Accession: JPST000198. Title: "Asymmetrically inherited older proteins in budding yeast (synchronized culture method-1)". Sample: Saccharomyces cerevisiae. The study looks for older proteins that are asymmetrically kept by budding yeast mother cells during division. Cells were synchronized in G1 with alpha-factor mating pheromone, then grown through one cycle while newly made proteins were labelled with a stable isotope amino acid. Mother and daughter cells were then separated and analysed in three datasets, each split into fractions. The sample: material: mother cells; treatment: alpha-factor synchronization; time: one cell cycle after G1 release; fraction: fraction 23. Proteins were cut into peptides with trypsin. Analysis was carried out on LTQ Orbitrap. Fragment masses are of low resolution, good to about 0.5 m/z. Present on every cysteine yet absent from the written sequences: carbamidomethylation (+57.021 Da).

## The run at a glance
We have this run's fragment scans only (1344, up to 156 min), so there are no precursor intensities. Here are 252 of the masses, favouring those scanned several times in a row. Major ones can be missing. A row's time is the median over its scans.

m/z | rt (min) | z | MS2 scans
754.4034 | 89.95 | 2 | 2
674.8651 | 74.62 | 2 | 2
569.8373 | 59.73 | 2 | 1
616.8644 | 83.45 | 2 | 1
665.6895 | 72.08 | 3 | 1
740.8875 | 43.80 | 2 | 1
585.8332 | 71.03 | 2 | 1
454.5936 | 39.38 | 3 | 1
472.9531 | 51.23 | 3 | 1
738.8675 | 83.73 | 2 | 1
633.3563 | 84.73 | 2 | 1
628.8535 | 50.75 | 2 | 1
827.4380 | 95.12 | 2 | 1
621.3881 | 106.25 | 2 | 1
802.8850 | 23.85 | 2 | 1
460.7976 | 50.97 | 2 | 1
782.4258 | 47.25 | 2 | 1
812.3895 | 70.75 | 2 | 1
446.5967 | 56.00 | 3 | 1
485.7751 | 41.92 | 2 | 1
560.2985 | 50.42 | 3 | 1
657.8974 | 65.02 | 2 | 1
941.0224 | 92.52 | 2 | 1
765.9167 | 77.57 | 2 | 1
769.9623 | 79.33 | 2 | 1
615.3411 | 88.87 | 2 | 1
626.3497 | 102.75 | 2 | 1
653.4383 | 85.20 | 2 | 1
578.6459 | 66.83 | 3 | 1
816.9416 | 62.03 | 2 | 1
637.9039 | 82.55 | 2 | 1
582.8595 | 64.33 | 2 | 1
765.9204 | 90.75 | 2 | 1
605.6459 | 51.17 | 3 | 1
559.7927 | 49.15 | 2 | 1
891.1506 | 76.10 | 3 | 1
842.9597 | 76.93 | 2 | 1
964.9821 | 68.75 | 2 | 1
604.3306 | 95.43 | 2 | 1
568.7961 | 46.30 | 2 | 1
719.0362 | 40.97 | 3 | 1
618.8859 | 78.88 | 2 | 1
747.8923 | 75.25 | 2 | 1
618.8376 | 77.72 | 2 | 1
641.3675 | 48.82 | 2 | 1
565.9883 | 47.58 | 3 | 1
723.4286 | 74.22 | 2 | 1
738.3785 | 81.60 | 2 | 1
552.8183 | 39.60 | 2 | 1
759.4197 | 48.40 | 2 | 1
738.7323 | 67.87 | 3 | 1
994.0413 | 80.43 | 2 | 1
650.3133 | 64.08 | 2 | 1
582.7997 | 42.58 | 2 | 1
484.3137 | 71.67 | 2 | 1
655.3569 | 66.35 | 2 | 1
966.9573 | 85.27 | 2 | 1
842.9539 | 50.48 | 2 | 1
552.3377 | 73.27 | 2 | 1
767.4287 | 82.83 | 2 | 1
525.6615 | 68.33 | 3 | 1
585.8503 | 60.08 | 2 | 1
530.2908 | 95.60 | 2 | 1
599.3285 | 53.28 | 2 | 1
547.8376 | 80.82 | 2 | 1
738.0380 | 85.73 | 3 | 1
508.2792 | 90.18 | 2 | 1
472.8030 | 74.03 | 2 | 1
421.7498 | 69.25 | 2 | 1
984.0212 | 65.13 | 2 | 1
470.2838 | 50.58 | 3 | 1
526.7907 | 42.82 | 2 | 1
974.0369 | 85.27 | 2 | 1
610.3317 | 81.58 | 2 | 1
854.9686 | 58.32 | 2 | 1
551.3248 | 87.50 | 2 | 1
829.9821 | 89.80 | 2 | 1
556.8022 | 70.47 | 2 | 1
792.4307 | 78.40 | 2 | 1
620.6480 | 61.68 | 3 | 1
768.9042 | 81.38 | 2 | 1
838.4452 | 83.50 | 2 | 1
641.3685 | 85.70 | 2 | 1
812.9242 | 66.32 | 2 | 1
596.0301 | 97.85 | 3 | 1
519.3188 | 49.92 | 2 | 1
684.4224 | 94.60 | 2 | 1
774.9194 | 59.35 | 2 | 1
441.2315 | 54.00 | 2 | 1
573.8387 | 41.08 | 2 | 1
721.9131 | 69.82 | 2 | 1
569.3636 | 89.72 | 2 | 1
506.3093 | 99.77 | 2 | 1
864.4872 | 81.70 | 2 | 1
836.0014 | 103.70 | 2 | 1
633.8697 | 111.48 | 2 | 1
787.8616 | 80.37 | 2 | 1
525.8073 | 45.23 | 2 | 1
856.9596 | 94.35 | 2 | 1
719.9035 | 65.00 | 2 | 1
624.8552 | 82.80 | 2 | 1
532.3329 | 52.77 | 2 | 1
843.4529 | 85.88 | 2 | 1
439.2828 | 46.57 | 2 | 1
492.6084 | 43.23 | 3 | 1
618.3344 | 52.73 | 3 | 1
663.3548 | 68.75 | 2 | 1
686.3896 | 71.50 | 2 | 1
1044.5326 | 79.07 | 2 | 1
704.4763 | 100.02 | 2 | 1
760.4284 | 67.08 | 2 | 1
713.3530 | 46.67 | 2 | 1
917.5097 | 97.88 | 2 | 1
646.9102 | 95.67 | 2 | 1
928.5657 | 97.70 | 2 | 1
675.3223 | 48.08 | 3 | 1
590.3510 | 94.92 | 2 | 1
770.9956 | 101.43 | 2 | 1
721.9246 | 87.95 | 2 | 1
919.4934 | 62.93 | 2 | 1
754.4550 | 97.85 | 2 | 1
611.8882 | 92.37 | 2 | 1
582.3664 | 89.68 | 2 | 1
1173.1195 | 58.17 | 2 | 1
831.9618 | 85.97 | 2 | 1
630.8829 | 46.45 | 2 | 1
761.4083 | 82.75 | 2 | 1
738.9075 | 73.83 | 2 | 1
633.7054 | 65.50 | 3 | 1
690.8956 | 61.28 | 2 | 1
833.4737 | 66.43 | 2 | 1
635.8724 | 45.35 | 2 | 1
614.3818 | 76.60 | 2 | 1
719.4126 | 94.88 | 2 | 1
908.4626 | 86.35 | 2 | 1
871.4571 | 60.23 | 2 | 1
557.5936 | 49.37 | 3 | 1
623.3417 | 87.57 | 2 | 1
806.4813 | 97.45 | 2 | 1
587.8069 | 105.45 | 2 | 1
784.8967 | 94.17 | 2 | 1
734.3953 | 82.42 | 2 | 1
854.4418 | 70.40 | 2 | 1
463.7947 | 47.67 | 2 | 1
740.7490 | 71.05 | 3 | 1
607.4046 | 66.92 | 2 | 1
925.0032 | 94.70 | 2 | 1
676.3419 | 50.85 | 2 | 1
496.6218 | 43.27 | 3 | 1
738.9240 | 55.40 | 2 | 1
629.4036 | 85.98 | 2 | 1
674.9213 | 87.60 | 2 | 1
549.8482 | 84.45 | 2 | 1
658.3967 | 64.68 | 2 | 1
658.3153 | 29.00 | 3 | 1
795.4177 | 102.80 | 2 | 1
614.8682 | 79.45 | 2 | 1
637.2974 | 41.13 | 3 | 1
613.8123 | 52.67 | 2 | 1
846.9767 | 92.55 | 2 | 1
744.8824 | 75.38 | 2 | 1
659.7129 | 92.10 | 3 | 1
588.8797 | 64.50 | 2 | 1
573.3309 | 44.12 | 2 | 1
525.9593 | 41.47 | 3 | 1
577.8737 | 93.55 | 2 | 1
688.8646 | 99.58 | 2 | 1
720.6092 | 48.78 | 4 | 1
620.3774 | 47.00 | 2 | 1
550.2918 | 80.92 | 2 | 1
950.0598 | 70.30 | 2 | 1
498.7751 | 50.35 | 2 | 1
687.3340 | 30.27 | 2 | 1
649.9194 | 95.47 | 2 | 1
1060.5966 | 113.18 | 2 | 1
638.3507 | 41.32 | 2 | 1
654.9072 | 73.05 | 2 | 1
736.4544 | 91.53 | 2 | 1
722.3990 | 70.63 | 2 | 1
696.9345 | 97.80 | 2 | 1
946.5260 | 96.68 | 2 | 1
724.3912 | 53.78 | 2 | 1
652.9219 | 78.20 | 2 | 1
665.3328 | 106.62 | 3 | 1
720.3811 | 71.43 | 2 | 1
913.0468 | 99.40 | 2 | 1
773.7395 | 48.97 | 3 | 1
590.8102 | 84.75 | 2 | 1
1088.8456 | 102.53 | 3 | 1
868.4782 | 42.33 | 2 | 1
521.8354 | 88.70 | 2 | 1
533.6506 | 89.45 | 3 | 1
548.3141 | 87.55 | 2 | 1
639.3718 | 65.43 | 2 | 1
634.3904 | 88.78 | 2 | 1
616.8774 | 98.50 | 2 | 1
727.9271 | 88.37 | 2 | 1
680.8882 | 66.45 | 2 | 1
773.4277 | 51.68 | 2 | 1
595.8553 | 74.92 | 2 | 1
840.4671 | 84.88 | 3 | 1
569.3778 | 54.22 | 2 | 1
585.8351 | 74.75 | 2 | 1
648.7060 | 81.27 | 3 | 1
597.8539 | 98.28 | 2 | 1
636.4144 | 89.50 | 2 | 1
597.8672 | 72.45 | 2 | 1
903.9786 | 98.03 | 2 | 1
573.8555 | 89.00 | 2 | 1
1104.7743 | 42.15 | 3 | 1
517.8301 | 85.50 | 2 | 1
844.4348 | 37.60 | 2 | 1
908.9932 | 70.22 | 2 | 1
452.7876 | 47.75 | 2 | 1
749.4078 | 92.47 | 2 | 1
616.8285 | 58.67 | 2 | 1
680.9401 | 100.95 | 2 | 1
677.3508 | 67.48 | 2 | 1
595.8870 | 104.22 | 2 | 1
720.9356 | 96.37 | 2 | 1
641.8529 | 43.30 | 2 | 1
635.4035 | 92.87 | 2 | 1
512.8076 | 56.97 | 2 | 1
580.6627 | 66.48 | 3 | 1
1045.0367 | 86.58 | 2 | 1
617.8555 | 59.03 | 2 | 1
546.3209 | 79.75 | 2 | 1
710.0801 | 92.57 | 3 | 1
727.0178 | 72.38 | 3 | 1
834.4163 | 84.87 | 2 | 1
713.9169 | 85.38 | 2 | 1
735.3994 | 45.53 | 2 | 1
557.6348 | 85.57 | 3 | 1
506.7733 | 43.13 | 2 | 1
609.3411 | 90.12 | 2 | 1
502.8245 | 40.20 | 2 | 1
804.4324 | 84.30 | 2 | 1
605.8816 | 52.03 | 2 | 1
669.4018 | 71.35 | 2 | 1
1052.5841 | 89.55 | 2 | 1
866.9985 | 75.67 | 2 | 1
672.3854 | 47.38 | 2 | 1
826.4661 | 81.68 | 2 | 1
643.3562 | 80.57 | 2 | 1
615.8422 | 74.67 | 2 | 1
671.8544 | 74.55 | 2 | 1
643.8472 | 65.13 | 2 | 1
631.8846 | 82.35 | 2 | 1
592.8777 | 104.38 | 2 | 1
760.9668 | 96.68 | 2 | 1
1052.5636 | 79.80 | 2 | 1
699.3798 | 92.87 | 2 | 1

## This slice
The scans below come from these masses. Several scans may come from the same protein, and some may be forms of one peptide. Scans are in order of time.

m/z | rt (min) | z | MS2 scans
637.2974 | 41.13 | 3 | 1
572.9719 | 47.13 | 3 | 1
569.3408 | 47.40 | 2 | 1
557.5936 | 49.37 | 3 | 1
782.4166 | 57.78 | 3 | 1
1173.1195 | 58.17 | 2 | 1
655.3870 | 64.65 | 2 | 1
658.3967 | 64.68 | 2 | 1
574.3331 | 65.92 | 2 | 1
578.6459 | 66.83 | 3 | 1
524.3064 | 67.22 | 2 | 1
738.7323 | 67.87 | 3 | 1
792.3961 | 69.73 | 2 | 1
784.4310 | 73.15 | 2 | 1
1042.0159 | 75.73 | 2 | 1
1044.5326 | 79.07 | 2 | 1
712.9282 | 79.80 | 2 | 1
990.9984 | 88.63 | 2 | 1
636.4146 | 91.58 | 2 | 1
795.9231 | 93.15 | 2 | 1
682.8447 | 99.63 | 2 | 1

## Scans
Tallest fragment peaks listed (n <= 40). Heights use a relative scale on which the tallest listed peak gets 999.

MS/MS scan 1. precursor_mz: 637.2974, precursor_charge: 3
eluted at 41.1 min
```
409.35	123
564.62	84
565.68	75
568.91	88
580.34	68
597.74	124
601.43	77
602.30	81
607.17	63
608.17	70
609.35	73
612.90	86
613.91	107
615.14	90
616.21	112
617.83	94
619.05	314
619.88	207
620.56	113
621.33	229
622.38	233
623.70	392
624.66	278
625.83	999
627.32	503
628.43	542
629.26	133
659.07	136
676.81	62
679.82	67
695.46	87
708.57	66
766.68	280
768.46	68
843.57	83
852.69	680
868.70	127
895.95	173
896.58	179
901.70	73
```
Labelled peaks: none made
Candidate sequences: unassigned

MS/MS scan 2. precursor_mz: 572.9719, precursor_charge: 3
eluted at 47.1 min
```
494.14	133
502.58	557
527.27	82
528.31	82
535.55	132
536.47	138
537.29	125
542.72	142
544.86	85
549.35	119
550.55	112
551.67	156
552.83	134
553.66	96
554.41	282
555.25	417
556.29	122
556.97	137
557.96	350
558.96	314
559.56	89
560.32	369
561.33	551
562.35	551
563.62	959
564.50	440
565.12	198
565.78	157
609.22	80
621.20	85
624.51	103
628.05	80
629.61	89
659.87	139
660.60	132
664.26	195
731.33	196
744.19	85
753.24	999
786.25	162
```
Labelled peaks:
731.33	y6+
527.27	y9++
659.87	y11++
753.24	y12++
502.58	y12+++
664.26	b5+ or b11++
Candidate sequences:
  LVWHQHGKPQDMLK (0.98)
From: Trehalose-phosphatase (TPS2, P31688)

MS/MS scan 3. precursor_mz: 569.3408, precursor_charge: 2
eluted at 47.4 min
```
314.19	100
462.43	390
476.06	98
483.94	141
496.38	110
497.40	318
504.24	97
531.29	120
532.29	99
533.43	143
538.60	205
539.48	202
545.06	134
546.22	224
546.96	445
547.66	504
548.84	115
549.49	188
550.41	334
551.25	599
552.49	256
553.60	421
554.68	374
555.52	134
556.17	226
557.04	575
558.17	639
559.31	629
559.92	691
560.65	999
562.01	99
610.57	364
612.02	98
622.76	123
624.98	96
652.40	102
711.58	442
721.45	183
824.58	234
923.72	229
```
Labelled peaks:
496.38	y4+
553.60	y5+
610.57	y6+
711.58	y7+
824.58	y8+
923.72	y9+
462.43	y9++
314.19	b3+
560.65	precursor-H2O++
Candidate sequences:
  TIVITGGIHAR (0.99)
From: Inactive metallocarboxypeptidase ECM14 (ECM14, P38836)

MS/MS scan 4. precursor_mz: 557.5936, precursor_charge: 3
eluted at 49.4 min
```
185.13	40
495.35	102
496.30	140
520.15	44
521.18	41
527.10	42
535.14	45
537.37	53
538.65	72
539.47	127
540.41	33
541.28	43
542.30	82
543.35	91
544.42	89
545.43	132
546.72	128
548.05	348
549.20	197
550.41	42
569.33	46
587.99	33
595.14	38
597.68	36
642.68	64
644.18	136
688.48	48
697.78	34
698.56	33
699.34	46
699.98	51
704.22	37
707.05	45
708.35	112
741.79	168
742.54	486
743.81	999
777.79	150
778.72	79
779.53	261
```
Labelled peaks:
688.48	y5+
644.18	y10++
708.35	y11++
743.81	y12++
496.30	y12+++
779.53	y13++
185.13	b2+
704.22	b6+
Candidate sequences:
  IAAQCCHAALSCFR(+6.02) (0.99)
From: Peptidyl-tRNA hydrolase 2 (PTH2, P34222)

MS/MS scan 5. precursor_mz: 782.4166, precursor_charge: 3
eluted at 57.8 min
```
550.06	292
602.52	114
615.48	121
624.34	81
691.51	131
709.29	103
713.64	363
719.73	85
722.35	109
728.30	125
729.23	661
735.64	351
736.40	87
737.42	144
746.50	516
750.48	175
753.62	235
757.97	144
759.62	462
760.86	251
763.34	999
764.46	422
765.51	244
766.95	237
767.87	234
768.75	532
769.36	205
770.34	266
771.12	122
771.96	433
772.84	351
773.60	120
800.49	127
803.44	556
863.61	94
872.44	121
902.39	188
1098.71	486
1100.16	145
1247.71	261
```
Labelled peaks:
602.52	y6+
746.50	y8+
803.44	y9+
902.39	y10+
1098.71	y12+
550.06	y12++
1247.71	b12+
624.34	b12++
722.35	b14++
771.96	b15++
800.49	b16++
872.44	b18++
1100.16	b23++
713.64	b14-H2O++
863.61	b18-H2O++
Candidate sequences:
  VETKPATQASSFPVVGGSPSVATK (0.90)
From: Nucleolar protein NET1 (NET1, P47035)

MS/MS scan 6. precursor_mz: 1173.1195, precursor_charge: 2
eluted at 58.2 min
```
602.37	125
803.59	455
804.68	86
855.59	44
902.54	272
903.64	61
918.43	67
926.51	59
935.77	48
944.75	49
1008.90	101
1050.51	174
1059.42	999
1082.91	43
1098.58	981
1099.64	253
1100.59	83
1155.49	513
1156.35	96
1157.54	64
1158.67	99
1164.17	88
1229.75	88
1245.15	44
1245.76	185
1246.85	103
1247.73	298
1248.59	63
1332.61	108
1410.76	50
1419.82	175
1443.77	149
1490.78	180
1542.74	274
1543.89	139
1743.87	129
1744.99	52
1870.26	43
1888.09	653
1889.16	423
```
Same neutral mass as scan 5, at another charge and at about the same time. Shared peaks include that scan's b12+, y6+, y9+, y10+ and y12+.
Labelled peaks:
602.37	y6+
803.59	y9+
902.54	y10+
1098.58	y12+
1245.76	y13+
1332.61	y14+
1419.82	y15+
1490.78	y16+
1888.09	y20+
944.75	y20++
1008.90	y21++
1059.42	y22++
855.59	b8+
926.51	b9+
1100.59	b11+
1247.73	b12+
1443.77	b14+
1542.74	b15+
1743.87	b18+
1229.75	b12-H2O+
1164.17	precursor-H2O++
804.68	y9+ isotope
903.64	y10+ isotope
1099.64	y12+ isotope
1246.85	y13+ isotope
1248.59	b12+ isotope
1543.89	b15+ isotope
1744.99	b18+ isotope
1889.16	y20+ isotope
Candidate sequences:
  VETKPATQASSFPVVGGSPSVATK (0.99)
From: Nucleolar protein NET1 (NET1, P47035)

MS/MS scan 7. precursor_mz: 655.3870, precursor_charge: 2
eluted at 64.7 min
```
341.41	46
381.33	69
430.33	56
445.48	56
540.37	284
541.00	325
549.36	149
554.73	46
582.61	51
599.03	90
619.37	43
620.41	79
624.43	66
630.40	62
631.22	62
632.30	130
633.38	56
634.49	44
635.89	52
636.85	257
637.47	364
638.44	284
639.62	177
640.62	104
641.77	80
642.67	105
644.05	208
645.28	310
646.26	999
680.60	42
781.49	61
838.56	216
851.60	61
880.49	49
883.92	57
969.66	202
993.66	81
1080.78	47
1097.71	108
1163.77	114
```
Labelled peaks:
430.33	y4+
680.60	y6+
781.49	y7+
838.56	y8+
969.66	y9+
1097.71	y10+
549.36	y10++
599.03	y11++
630.40	b6+
880.49	b8+
993.66	b9+
1163.77	b11+
1080.78	y10-NH3+
540.37	y10-H2O++
646.26	precursor-H2O++
Candidate sequences:
  IVQMGTHILGIK (0.99)
From: Pyruvate carboxylase 1 (PYC1, P11154) (or a close relative)

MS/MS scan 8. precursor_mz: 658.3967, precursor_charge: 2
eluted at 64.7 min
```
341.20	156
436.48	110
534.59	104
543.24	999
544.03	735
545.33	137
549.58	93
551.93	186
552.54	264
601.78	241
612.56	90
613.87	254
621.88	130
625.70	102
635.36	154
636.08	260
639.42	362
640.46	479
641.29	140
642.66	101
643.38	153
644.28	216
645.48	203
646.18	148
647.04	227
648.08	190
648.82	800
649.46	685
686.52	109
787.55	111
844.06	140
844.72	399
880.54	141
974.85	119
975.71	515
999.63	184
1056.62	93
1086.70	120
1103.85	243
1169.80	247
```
Relative to scan 7, the neutral mass is about 6.02 Da heavier. Recurring here: scan 7's b8+. Moved by the same mass: that scan's y4+ to 436.48, y6+ to 686.52, y7+ to 787.55, y8+ to 844.72, y9+ to 975.71.
Labelled peaks:
436.48	y4+
549.58	y5+
686.52	y6+
787.55	y7+
844.72	y8+
975.71	y9+
1103.85	y10+
552.54	y10++
341.20	b3+
880.54	b8+
1086.70	y10-NH3+
612.56	b6-H2O+
649.46	precursor-H2O++
Candidate sequences:
  IVQMGTHILGIK(+6.02) (0.99)
From: Pyruvate carboxylase 1 (PYC1, P11154) (or a close relative)

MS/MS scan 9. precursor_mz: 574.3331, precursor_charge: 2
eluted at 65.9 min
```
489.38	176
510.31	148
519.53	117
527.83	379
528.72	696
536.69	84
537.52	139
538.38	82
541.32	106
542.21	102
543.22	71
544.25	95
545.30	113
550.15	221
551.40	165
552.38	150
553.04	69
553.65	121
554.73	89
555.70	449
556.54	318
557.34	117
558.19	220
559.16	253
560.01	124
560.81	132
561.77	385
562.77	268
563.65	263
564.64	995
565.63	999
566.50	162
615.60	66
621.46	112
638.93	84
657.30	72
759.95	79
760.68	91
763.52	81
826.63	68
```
Labelled peaks:
763.52	y6+
826.63	b7+
565.63	precursor-H2O++
Candidate sequences:
  RVEISQLFR (0.90)
From: NuA3 HAT complex component PDP3 (PDP3, Q06188)

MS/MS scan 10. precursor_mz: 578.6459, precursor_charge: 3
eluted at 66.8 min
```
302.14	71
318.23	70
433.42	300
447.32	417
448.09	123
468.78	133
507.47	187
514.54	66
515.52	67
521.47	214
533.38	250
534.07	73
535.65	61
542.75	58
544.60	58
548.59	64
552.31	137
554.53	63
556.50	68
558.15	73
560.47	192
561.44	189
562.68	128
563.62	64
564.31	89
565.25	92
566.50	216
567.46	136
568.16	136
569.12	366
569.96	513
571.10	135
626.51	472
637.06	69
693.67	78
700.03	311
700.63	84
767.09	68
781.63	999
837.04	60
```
Labelled peaks:
433.42	y8++
468.78	y9++
533.38	y10++
626.51	y12++
700.03	y13++
781.63	y14++
521.47	y14+++
318.23	b3-H2O+
552.31	b5-H2O+
Candidate sequences:
  ATYFSVEAPPSIRPAK (0.90)
From: Chromatin-remodeling complex subunit IES6 (IES6, P32617)

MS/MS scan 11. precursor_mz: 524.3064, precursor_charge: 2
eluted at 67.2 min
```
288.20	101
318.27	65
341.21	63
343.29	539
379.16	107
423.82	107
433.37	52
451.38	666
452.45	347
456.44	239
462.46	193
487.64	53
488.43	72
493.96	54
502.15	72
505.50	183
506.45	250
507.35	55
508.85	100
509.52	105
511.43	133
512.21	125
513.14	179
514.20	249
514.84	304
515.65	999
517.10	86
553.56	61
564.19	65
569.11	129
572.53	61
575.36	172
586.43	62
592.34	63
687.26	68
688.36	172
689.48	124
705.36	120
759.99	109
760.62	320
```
Labelled peaks: none made
Candidate sequences: none found

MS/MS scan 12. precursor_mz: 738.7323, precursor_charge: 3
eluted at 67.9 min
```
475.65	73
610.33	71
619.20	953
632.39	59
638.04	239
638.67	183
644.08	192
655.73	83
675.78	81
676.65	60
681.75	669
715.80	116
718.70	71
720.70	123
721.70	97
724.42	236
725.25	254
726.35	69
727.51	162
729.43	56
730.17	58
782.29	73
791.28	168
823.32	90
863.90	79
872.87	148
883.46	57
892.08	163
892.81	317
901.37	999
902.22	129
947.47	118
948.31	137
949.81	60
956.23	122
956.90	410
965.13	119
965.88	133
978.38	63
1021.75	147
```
Labelled peaks:
949.81	y8+
619.20	y10++
791.28	y13++
872.87	y14++
901.37	y15++
965.13	y16++
1021.75	y17++
978.38	b9+
956.23	y16-H2O++
681.75	b12++ or y17+++
Candidate sequences:
  ATIQGYDNDMRPVILVRPR (0.99)
From: Phosphatidylinositol transfer protein CSR1 (CSR1, Q06705)

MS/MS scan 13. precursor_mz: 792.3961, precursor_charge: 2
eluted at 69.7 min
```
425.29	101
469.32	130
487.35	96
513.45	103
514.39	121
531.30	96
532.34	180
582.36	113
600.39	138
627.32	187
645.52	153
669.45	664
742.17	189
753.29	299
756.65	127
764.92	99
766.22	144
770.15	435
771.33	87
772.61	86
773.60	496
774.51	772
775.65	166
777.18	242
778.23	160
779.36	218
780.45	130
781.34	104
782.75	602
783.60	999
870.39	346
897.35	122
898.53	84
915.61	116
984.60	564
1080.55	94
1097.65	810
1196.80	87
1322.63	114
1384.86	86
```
Labelled peaks:
425.29	y3+
669.45	y5+
870.39	y7+
984.60	y8+
1097.65	y9+
1196.80	y10+
1384.86	y12+
487.35	b5+
600.39	b6+
915.61	b9+
1322.63	b12+
1080.55	y9-NH3+
469.32	b5-H2O+
582.36	b6-H2O+
Candidate sequences:
  AQSTVLNSNPFYSR (0.99)
From: Vacuolar amino acid transporter 4 (AVT4, P50944)

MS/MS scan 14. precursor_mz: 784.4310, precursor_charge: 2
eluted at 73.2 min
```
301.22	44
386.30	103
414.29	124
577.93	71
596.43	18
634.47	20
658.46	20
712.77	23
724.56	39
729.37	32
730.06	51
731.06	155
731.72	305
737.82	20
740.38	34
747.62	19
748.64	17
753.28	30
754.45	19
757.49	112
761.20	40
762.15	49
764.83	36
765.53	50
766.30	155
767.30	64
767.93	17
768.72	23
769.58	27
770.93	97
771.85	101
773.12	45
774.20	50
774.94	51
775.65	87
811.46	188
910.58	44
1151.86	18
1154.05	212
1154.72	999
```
Labelled peaks: none made
Candidate sequences: no confident match

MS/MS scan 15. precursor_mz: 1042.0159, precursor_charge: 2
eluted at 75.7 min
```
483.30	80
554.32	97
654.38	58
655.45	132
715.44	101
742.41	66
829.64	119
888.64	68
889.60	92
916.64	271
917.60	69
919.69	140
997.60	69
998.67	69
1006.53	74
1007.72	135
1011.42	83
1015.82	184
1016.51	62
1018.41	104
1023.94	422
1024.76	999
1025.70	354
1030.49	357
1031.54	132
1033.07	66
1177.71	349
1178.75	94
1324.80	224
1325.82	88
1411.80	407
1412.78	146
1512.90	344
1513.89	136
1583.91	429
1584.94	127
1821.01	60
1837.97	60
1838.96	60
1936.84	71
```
Labelled peaks:
715.44	y6+
829.64	y7+
916.64	y8+
1030.49	y9+
1177.71	y10+
1324.80	y11+
1411.80	y12+
1512.90	y13+
1583.91	y14+
1006.53	y19++
1837.97	b18+
1936.84	b19+
997.60	y19-H2O++
483.30	b6-NH3+
554.32	b7-NH3+
654.38	b8-H2O+
655.45	b8-NH3+
742.41	b9-NH3+
888.64	b10-H2O+
889.60	b10-NH3+
1821.01	b18-NH3+
1033.07	precursor-H2O++
917.60	y8+ isotope
1031.54	y9+ isotope
1178.75	y10+ isotope
1325.82	y11+ isotope
1412.78	y12+ isotope
1513.89	y13+ isotope
1584.94	y14+ isotope
1838.96	b18+ isotope
Candidate sequences:
  AGNTGVATSFFNSNNQNIVK (0.99)
From: ATP-dependent RNA helicase DBP1 (DBP1, P24784)

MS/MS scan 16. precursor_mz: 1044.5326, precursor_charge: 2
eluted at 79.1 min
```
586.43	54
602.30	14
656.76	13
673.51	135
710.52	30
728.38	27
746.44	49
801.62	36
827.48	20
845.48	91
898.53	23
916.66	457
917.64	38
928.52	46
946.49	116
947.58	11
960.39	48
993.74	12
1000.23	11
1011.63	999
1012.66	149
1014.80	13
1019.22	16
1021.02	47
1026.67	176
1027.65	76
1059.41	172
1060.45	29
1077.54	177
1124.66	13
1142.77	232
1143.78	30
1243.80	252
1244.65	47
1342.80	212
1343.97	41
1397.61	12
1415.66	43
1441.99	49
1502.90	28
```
Labelled peaks:
586.43	y5+
673.51	y6+
801.62	y7+
1011.63	y9+
1142.77	y10+
1243.80	y11+
1342.80	y12+
1441.99	y13+
746.44	b8+
845.48	b9+
946.49	b10+
1077.54	b11+
1415.66	b14+
1502.90	b15+
1124.66	y10-H2O+
728.38	b8-H2O+
827.48	b9-H2O+
928.52	b10-H2O+
1059.41	b11-H2O+
947.58	b10+ isotope
1012.66	y9+ isotope
1060.45	b11-H2O+ isotope
1143.78	y10+ isotope
1244.65	y11+ isotope
1343.97	y12+ isotope
Candidate sequences:
  GVCASTAVVTMPLQSPVTNR (0.90)
From: Biotin--protein ligase (BPL1, P48445)

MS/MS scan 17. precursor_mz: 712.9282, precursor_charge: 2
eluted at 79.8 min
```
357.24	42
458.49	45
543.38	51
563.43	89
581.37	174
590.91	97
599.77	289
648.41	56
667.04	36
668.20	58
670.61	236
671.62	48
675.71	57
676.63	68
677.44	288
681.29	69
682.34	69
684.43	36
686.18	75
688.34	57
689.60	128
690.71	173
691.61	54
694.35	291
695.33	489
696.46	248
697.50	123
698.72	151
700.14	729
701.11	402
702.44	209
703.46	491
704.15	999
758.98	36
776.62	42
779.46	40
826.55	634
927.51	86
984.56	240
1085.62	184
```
Labelled peaks:
826.55	y7+
927.51	y8+
984.56	y9+
1085.62	y10+
543.38	y10++
599.77	y11++
696.46	b7+
357.24	y3-NH3+
590.91	y11-H2O++
581.37	b6-H2O+
704.15	precursor-H2O++
697.50	b7+ isotope
Candidate sequences:
  LLLTGTPLQNNLK (0.90)
From: ATP-dependent helicase FUN30 (FUN30, P31380)

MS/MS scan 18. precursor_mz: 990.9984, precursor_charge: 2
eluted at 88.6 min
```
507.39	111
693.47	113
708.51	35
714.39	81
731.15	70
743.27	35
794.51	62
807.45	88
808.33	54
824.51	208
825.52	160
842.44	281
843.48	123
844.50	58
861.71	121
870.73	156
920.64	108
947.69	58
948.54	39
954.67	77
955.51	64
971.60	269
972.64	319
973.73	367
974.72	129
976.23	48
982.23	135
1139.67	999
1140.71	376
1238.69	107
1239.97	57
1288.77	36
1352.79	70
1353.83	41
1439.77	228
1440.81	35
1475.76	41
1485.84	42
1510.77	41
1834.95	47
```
Labelled peaks:
507.39	y4+
693.47	y5+
794.51	y6+
1139.67	y9+
1238.69	y10+
1352.79	y11+
1439.77	y12+
1510.77	y13+
870.73	y15++
842.44	b8+
1288.77	b12+
1834.95	b16+
861.71	y15-H2O++
824.51	b8-H2O+
971.60	b9-H2O+
972.64	b9-NH3+
982.23	precursor-H2O++
843.48	b8+ isotope
1140.71	y9+ isotope
1353.83	y11+ isotope
1440.81	y12+ isotope
Candidate sequences:
  LQTQASNVFPTTWSCIK (0.99)
From: Mitochondrial ornithine transporter 1 (ORT1, Q12375)

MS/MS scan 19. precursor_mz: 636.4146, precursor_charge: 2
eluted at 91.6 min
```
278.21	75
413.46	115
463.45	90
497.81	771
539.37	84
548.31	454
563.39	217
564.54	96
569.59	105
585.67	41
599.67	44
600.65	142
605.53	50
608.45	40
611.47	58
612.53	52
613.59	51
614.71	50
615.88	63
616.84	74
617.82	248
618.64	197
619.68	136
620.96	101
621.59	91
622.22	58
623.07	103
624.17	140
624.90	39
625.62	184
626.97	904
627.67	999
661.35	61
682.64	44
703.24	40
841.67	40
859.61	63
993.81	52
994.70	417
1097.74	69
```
Labelled peaks: none made
Candidate sequences: no peptide assigned

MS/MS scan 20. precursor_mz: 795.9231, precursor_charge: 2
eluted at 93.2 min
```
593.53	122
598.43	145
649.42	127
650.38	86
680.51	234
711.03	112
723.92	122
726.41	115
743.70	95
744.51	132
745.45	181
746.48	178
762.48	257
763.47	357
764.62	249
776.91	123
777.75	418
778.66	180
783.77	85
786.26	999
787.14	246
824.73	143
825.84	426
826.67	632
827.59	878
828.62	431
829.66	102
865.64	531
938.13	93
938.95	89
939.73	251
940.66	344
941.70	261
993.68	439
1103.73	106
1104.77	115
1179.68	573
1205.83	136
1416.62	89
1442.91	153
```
Labelled peaks:
593.53	y5+
680.51	y6+
865.64	y8+
993.68	y9+
1179.68	y10+
711.03	y13++
598.43	b6+
726.41	b7+
Candidate sequences:
  GLAGLWQGQSGTFIR (0.99)
From: Mitochondrial ornithine transporter 1 (ORT1, Q12375)

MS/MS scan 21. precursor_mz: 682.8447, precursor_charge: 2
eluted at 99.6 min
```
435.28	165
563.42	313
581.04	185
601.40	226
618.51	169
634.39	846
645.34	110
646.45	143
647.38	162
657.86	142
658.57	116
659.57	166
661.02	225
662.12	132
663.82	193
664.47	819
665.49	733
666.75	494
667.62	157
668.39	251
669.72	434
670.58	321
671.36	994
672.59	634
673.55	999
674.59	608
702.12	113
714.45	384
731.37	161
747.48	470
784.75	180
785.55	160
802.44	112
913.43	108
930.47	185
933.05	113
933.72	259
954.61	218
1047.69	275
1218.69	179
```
Labelled peaks:
435.28	y3+
563.42	y4+
634.39	y5+
747.48	y6+
933.72	y7+
1047.69	y8+
581.04	y9++
618.51	b5+
731.37	b6+
802.44	b7+
930.47	b8+
1218.69	b10+
601.40	b5-NH3+
913.43	b8-NH3+
673.55	precursor-H2O++
Candidate sequences:
  GFLNWLAQQCK (0.99)
From: Nucleotide exchange factor SIL1 (SIL1, Q08199)

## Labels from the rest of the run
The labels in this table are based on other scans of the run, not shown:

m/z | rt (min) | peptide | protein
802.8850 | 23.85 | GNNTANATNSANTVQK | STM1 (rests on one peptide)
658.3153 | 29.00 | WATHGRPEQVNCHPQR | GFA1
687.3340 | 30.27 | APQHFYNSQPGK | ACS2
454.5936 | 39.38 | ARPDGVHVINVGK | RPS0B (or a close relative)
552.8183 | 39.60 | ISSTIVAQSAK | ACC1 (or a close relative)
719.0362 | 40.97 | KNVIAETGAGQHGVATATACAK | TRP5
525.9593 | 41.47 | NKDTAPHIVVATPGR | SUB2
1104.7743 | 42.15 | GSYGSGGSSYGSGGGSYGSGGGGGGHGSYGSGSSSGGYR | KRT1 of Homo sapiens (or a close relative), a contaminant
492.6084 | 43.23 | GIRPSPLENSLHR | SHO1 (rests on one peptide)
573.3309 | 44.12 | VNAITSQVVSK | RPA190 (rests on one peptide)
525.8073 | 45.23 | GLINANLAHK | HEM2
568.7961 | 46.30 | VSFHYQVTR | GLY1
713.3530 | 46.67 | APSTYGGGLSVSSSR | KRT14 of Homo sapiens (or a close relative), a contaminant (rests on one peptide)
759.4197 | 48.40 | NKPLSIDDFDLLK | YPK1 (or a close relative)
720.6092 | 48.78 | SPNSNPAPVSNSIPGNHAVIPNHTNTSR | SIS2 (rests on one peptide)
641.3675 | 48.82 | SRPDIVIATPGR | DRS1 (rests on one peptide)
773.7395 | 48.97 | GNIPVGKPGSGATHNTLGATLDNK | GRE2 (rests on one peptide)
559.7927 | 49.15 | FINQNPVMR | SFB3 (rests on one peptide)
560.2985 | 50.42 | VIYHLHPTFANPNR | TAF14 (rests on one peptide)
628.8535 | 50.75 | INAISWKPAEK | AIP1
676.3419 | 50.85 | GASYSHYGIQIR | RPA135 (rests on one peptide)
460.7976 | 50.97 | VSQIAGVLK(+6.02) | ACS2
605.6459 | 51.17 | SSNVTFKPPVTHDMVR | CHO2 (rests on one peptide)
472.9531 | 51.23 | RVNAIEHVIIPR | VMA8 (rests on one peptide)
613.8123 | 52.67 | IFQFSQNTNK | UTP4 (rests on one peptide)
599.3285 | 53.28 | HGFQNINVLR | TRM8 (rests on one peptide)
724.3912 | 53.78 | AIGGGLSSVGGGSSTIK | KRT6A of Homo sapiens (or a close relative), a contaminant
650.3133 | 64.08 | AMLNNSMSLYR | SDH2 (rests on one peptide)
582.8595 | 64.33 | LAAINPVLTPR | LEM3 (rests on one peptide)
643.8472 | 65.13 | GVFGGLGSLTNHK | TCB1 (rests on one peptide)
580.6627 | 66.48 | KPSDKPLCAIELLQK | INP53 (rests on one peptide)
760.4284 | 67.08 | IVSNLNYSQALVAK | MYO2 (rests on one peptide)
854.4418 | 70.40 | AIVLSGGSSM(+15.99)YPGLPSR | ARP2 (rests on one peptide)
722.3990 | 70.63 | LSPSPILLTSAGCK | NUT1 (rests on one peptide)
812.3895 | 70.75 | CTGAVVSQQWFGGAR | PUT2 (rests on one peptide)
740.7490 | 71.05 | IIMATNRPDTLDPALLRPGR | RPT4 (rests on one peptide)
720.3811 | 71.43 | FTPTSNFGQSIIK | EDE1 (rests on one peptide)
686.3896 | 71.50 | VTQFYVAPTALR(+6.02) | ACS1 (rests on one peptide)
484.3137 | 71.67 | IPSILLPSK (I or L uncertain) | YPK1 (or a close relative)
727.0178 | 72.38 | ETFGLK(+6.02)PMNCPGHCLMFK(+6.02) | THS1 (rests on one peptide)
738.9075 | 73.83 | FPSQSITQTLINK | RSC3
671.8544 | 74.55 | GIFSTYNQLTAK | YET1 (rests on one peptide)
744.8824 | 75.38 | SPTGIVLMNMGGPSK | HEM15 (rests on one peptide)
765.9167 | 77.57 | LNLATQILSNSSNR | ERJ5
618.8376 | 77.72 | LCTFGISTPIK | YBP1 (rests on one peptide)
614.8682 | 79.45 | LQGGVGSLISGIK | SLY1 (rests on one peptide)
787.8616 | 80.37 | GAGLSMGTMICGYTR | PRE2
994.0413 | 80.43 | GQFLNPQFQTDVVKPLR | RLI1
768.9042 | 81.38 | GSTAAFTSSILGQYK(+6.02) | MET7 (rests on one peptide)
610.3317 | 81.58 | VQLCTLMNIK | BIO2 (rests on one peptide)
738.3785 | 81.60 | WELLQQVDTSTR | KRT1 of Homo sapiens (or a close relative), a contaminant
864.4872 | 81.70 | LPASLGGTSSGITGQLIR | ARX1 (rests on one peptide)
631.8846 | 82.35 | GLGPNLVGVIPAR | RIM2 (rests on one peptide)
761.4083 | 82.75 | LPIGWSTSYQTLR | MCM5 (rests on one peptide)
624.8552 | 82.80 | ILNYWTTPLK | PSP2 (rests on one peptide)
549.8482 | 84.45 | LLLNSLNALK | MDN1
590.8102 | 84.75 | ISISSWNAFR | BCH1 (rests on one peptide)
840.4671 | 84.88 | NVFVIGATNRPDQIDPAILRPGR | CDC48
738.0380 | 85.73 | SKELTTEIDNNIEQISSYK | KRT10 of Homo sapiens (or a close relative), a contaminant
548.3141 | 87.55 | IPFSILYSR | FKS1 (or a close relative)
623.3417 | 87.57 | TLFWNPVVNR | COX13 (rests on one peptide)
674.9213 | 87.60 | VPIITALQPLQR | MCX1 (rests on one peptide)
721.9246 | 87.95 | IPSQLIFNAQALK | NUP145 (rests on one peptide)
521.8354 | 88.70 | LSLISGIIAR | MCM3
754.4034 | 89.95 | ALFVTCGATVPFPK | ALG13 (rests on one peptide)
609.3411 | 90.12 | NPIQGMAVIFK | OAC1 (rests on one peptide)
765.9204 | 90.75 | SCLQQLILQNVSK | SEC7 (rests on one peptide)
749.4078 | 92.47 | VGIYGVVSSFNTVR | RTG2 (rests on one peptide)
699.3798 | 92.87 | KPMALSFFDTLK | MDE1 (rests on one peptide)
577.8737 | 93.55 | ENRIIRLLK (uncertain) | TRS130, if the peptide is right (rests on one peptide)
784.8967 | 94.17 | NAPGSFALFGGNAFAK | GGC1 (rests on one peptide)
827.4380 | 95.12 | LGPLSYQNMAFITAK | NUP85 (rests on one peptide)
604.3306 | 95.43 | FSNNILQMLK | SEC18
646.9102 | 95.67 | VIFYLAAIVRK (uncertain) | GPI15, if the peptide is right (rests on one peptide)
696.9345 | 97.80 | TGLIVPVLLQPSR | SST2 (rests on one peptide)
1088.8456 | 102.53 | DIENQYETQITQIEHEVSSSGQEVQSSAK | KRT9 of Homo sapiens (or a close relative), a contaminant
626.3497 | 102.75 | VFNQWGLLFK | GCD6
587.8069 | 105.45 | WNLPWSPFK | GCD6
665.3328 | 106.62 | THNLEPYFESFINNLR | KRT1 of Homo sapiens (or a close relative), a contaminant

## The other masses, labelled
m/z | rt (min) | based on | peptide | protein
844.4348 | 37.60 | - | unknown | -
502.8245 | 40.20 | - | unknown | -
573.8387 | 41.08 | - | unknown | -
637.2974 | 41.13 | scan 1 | unknown | -
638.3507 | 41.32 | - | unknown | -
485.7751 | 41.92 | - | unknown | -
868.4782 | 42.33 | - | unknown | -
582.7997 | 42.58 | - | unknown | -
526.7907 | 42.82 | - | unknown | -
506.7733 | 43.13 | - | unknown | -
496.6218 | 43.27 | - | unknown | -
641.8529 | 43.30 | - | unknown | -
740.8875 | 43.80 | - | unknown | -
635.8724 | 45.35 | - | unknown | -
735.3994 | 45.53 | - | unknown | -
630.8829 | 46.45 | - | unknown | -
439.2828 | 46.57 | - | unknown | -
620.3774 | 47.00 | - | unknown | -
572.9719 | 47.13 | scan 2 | LVWHQHGKPQDMLK | TPS2
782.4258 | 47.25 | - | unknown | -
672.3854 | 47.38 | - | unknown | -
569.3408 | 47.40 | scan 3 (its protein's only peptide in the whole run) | TIVITGGIHAR | ECM14 (rests on one peptide)
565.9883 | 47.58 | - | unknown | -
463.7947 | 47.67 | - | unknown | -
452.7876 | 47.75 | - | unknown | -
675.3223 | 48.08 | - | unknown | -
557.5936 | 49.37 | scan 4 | IAAQCCHAALSCFR(+6.02) | PTH2
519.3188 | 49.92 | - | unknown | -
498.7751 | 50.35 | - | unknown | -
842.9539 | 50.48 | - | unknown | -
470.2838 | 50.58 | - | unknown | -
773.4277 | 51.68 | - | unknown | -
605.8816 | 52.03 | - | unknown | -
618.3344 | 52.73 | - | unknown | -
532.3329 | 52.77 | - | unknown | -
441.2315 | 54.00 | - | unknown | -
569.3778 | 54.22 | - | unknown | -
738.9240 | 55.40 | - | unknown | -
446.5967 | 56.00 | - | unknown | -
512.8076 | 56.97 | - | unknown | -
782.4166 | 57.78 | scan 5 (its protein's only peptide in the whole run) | VETKPATQASSFPVVGGSPSVATK | NET1 (rests on one peptide)
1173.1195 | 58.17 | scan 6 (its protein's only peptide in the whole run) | VETKPATQASSFPVVGGSPSVATK | NET1 (rests on one peptide)
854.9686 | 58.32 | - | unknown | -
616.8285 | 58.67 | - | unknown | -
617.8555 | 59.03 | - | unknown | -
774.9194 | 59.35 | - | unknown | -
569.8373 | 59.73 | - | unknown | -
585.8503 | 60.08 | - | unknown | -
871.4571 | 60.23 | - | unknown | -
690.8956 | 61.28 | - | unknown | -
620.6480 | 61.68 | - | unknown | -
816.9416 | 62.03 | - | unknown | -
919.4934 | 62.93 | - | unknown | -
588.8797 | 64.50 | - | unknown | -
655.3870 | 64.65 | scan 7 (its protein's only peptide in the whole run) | IVQMGTHILGIK | PYC1 (or a close relative) (rests on one peptide)
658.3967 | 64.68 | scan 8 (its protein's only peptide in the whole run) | IVQMGTHILGIK(+6.02) | PYC1 (or a close relative) (rests on one peptide)
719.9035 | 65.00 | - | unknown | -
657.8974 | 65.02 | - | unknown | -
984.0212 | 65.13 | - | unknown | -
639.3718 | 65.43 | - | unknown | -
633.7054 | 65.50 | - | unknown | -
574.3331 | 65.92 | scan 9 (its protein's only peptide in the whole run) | RVEISQLFR | PDP3 (rests on one peptide)
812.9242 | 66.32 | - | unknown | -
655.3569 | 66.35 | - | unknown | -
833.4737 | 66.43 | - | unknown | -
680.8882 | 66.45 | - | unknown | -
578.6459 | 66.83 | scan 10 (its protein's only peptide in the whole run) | ATYFSVEAPPSIRPAK | IES6 (rests on one peptide)
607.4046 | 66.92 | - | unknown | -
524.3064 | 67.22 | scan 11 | unknown | -
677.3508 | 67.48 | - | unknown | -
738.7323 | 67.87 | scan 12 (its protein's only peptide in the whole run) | ATIQGYDNDMRPVILVRPR | CSR1 (rests on one peptide)
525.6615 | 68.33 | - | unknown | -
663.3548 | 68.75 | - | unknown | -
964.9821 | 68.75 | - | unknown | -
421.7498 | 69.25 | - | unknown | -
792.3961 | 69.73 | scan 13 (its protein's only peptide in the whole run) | AQSTVLNSNPFYSR | AVT4 (rests on one peptide)
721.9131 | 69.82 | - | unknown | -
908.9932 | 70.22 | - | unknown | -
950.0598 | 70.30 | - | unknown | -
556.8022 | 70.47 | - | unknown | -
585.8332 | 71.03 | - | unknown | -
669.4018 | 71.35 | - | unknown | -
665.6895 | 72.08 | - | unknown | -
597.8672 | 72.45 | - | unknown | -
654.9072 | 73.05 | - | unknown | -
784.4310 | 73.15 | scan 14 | unknown | -
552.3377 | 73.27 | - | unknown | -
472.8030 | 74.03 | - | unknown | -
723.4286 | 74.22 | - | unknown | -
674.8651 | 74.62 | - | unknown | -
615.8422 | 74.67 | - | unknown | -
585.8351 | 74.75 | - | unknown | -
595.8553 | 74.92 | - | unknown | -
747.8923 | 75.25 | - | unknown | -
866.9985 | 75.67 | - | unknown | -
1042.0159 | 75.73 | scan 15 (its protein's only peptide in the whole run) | AGNTGVATSFFNSNNQNIVK | DBP1 (rests on one peptide)
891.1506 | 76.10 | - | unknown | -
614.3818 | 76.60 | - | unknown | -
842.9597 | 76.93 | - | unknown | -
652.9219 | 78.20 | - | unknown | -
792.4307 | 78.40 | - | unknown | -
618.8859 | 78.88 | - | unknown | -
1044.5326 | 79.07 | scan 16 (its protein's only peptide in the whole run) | GVCASTAVVTMPLQSPVTNR | BPL1 (rests on one peptide)
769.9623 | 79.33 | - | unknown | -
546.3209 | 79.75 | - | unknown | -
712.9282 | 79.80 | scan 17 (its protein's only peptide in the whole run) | LLLTGTPLQNNLK | FUN30 (rests on one peptide)
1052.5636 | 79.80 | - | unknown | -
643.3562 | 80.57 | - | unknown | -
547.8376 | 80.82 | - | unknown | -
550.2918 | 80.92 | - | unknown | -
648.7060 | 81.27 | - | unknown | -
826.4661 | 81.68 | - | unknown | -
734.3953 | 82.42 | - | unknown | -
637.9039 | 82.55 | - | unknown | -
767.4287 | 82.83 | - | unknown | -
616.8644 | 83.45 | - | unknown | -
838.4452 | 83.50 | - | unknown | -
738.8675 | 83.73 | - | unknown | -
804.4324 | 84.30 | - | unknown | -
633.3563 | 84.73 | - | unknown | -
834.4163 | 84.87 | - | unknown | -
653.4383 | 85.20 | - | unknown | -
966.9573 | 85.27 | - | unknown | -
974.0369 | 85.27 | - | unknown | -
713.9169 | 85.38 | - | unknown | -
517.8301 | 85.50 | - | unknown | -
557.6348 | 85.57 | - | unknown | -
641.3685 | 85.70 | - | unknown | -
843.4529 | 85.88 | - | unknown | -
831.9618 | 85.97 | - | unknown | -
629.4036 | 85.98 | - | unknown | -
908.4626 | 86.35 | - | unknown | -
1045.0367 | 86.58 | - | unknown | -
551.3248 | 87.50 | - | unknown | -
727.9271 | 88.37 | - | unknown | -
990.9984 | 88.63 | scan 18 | LQTQASNVFPTTWSCIK | ORT1
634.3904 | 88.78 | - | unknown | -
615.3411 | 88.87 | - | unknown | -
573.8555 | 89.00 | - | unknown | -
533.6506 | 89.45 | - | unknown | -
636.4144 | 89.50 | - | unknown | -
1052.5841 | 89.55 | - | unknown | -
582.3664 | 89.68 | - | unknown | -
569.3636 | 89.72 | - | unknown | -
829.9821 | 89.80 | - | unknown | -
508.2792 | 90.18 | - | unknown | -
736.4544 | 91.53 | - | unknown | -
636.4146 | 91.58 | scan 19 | unknown | -
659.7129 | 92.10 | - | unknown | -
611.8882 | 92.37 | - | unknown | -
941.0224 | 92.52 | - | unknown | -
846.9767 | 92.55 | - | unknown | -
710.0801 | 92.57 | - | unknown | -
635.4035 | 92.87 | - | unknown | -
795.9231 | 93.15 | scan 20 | GLAGLWQGQSGTFIR | ORT1
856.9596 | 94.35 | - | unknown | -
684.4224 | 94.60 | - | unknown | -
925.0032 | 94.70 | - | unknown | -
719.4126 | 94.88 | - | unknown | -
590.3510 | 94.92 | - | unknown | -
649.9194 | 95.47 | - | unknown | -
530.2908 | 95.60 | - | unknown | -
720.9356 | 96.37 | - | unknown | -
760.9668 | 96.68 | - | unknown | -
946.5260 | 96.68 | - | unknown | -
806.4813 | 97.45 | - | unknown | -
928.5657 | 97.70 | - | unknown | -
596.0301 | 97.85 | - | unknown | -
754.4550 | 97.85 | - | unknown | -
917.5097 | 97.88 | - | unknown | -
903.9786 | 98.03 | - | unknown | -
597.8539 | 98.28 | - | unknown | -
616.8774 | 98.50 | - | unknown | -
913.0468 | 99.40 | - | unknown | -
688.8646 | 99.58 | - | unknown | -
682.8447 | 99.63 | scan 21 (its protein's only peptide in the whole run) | GFLNWLAQQCK | SIL1 (rests on one peptide)
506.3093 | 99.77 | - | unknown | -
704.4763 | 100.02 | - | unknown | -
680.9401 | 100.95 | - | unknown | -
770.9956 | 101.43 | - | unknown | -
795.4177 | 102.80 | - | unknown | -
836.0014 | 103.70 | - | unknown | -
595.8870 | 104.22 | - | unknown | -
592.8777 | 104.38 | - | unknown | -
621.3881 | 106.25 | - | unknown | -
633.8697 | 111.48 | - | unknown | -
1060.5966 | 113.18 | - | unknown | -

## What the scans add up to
- Scans 18 and 20: 2 peptides of Mitochondrial ornithine transporter 1 (ORT1, Q12375). These scans cover residues 41-57 and 164-178 of its 292 residues.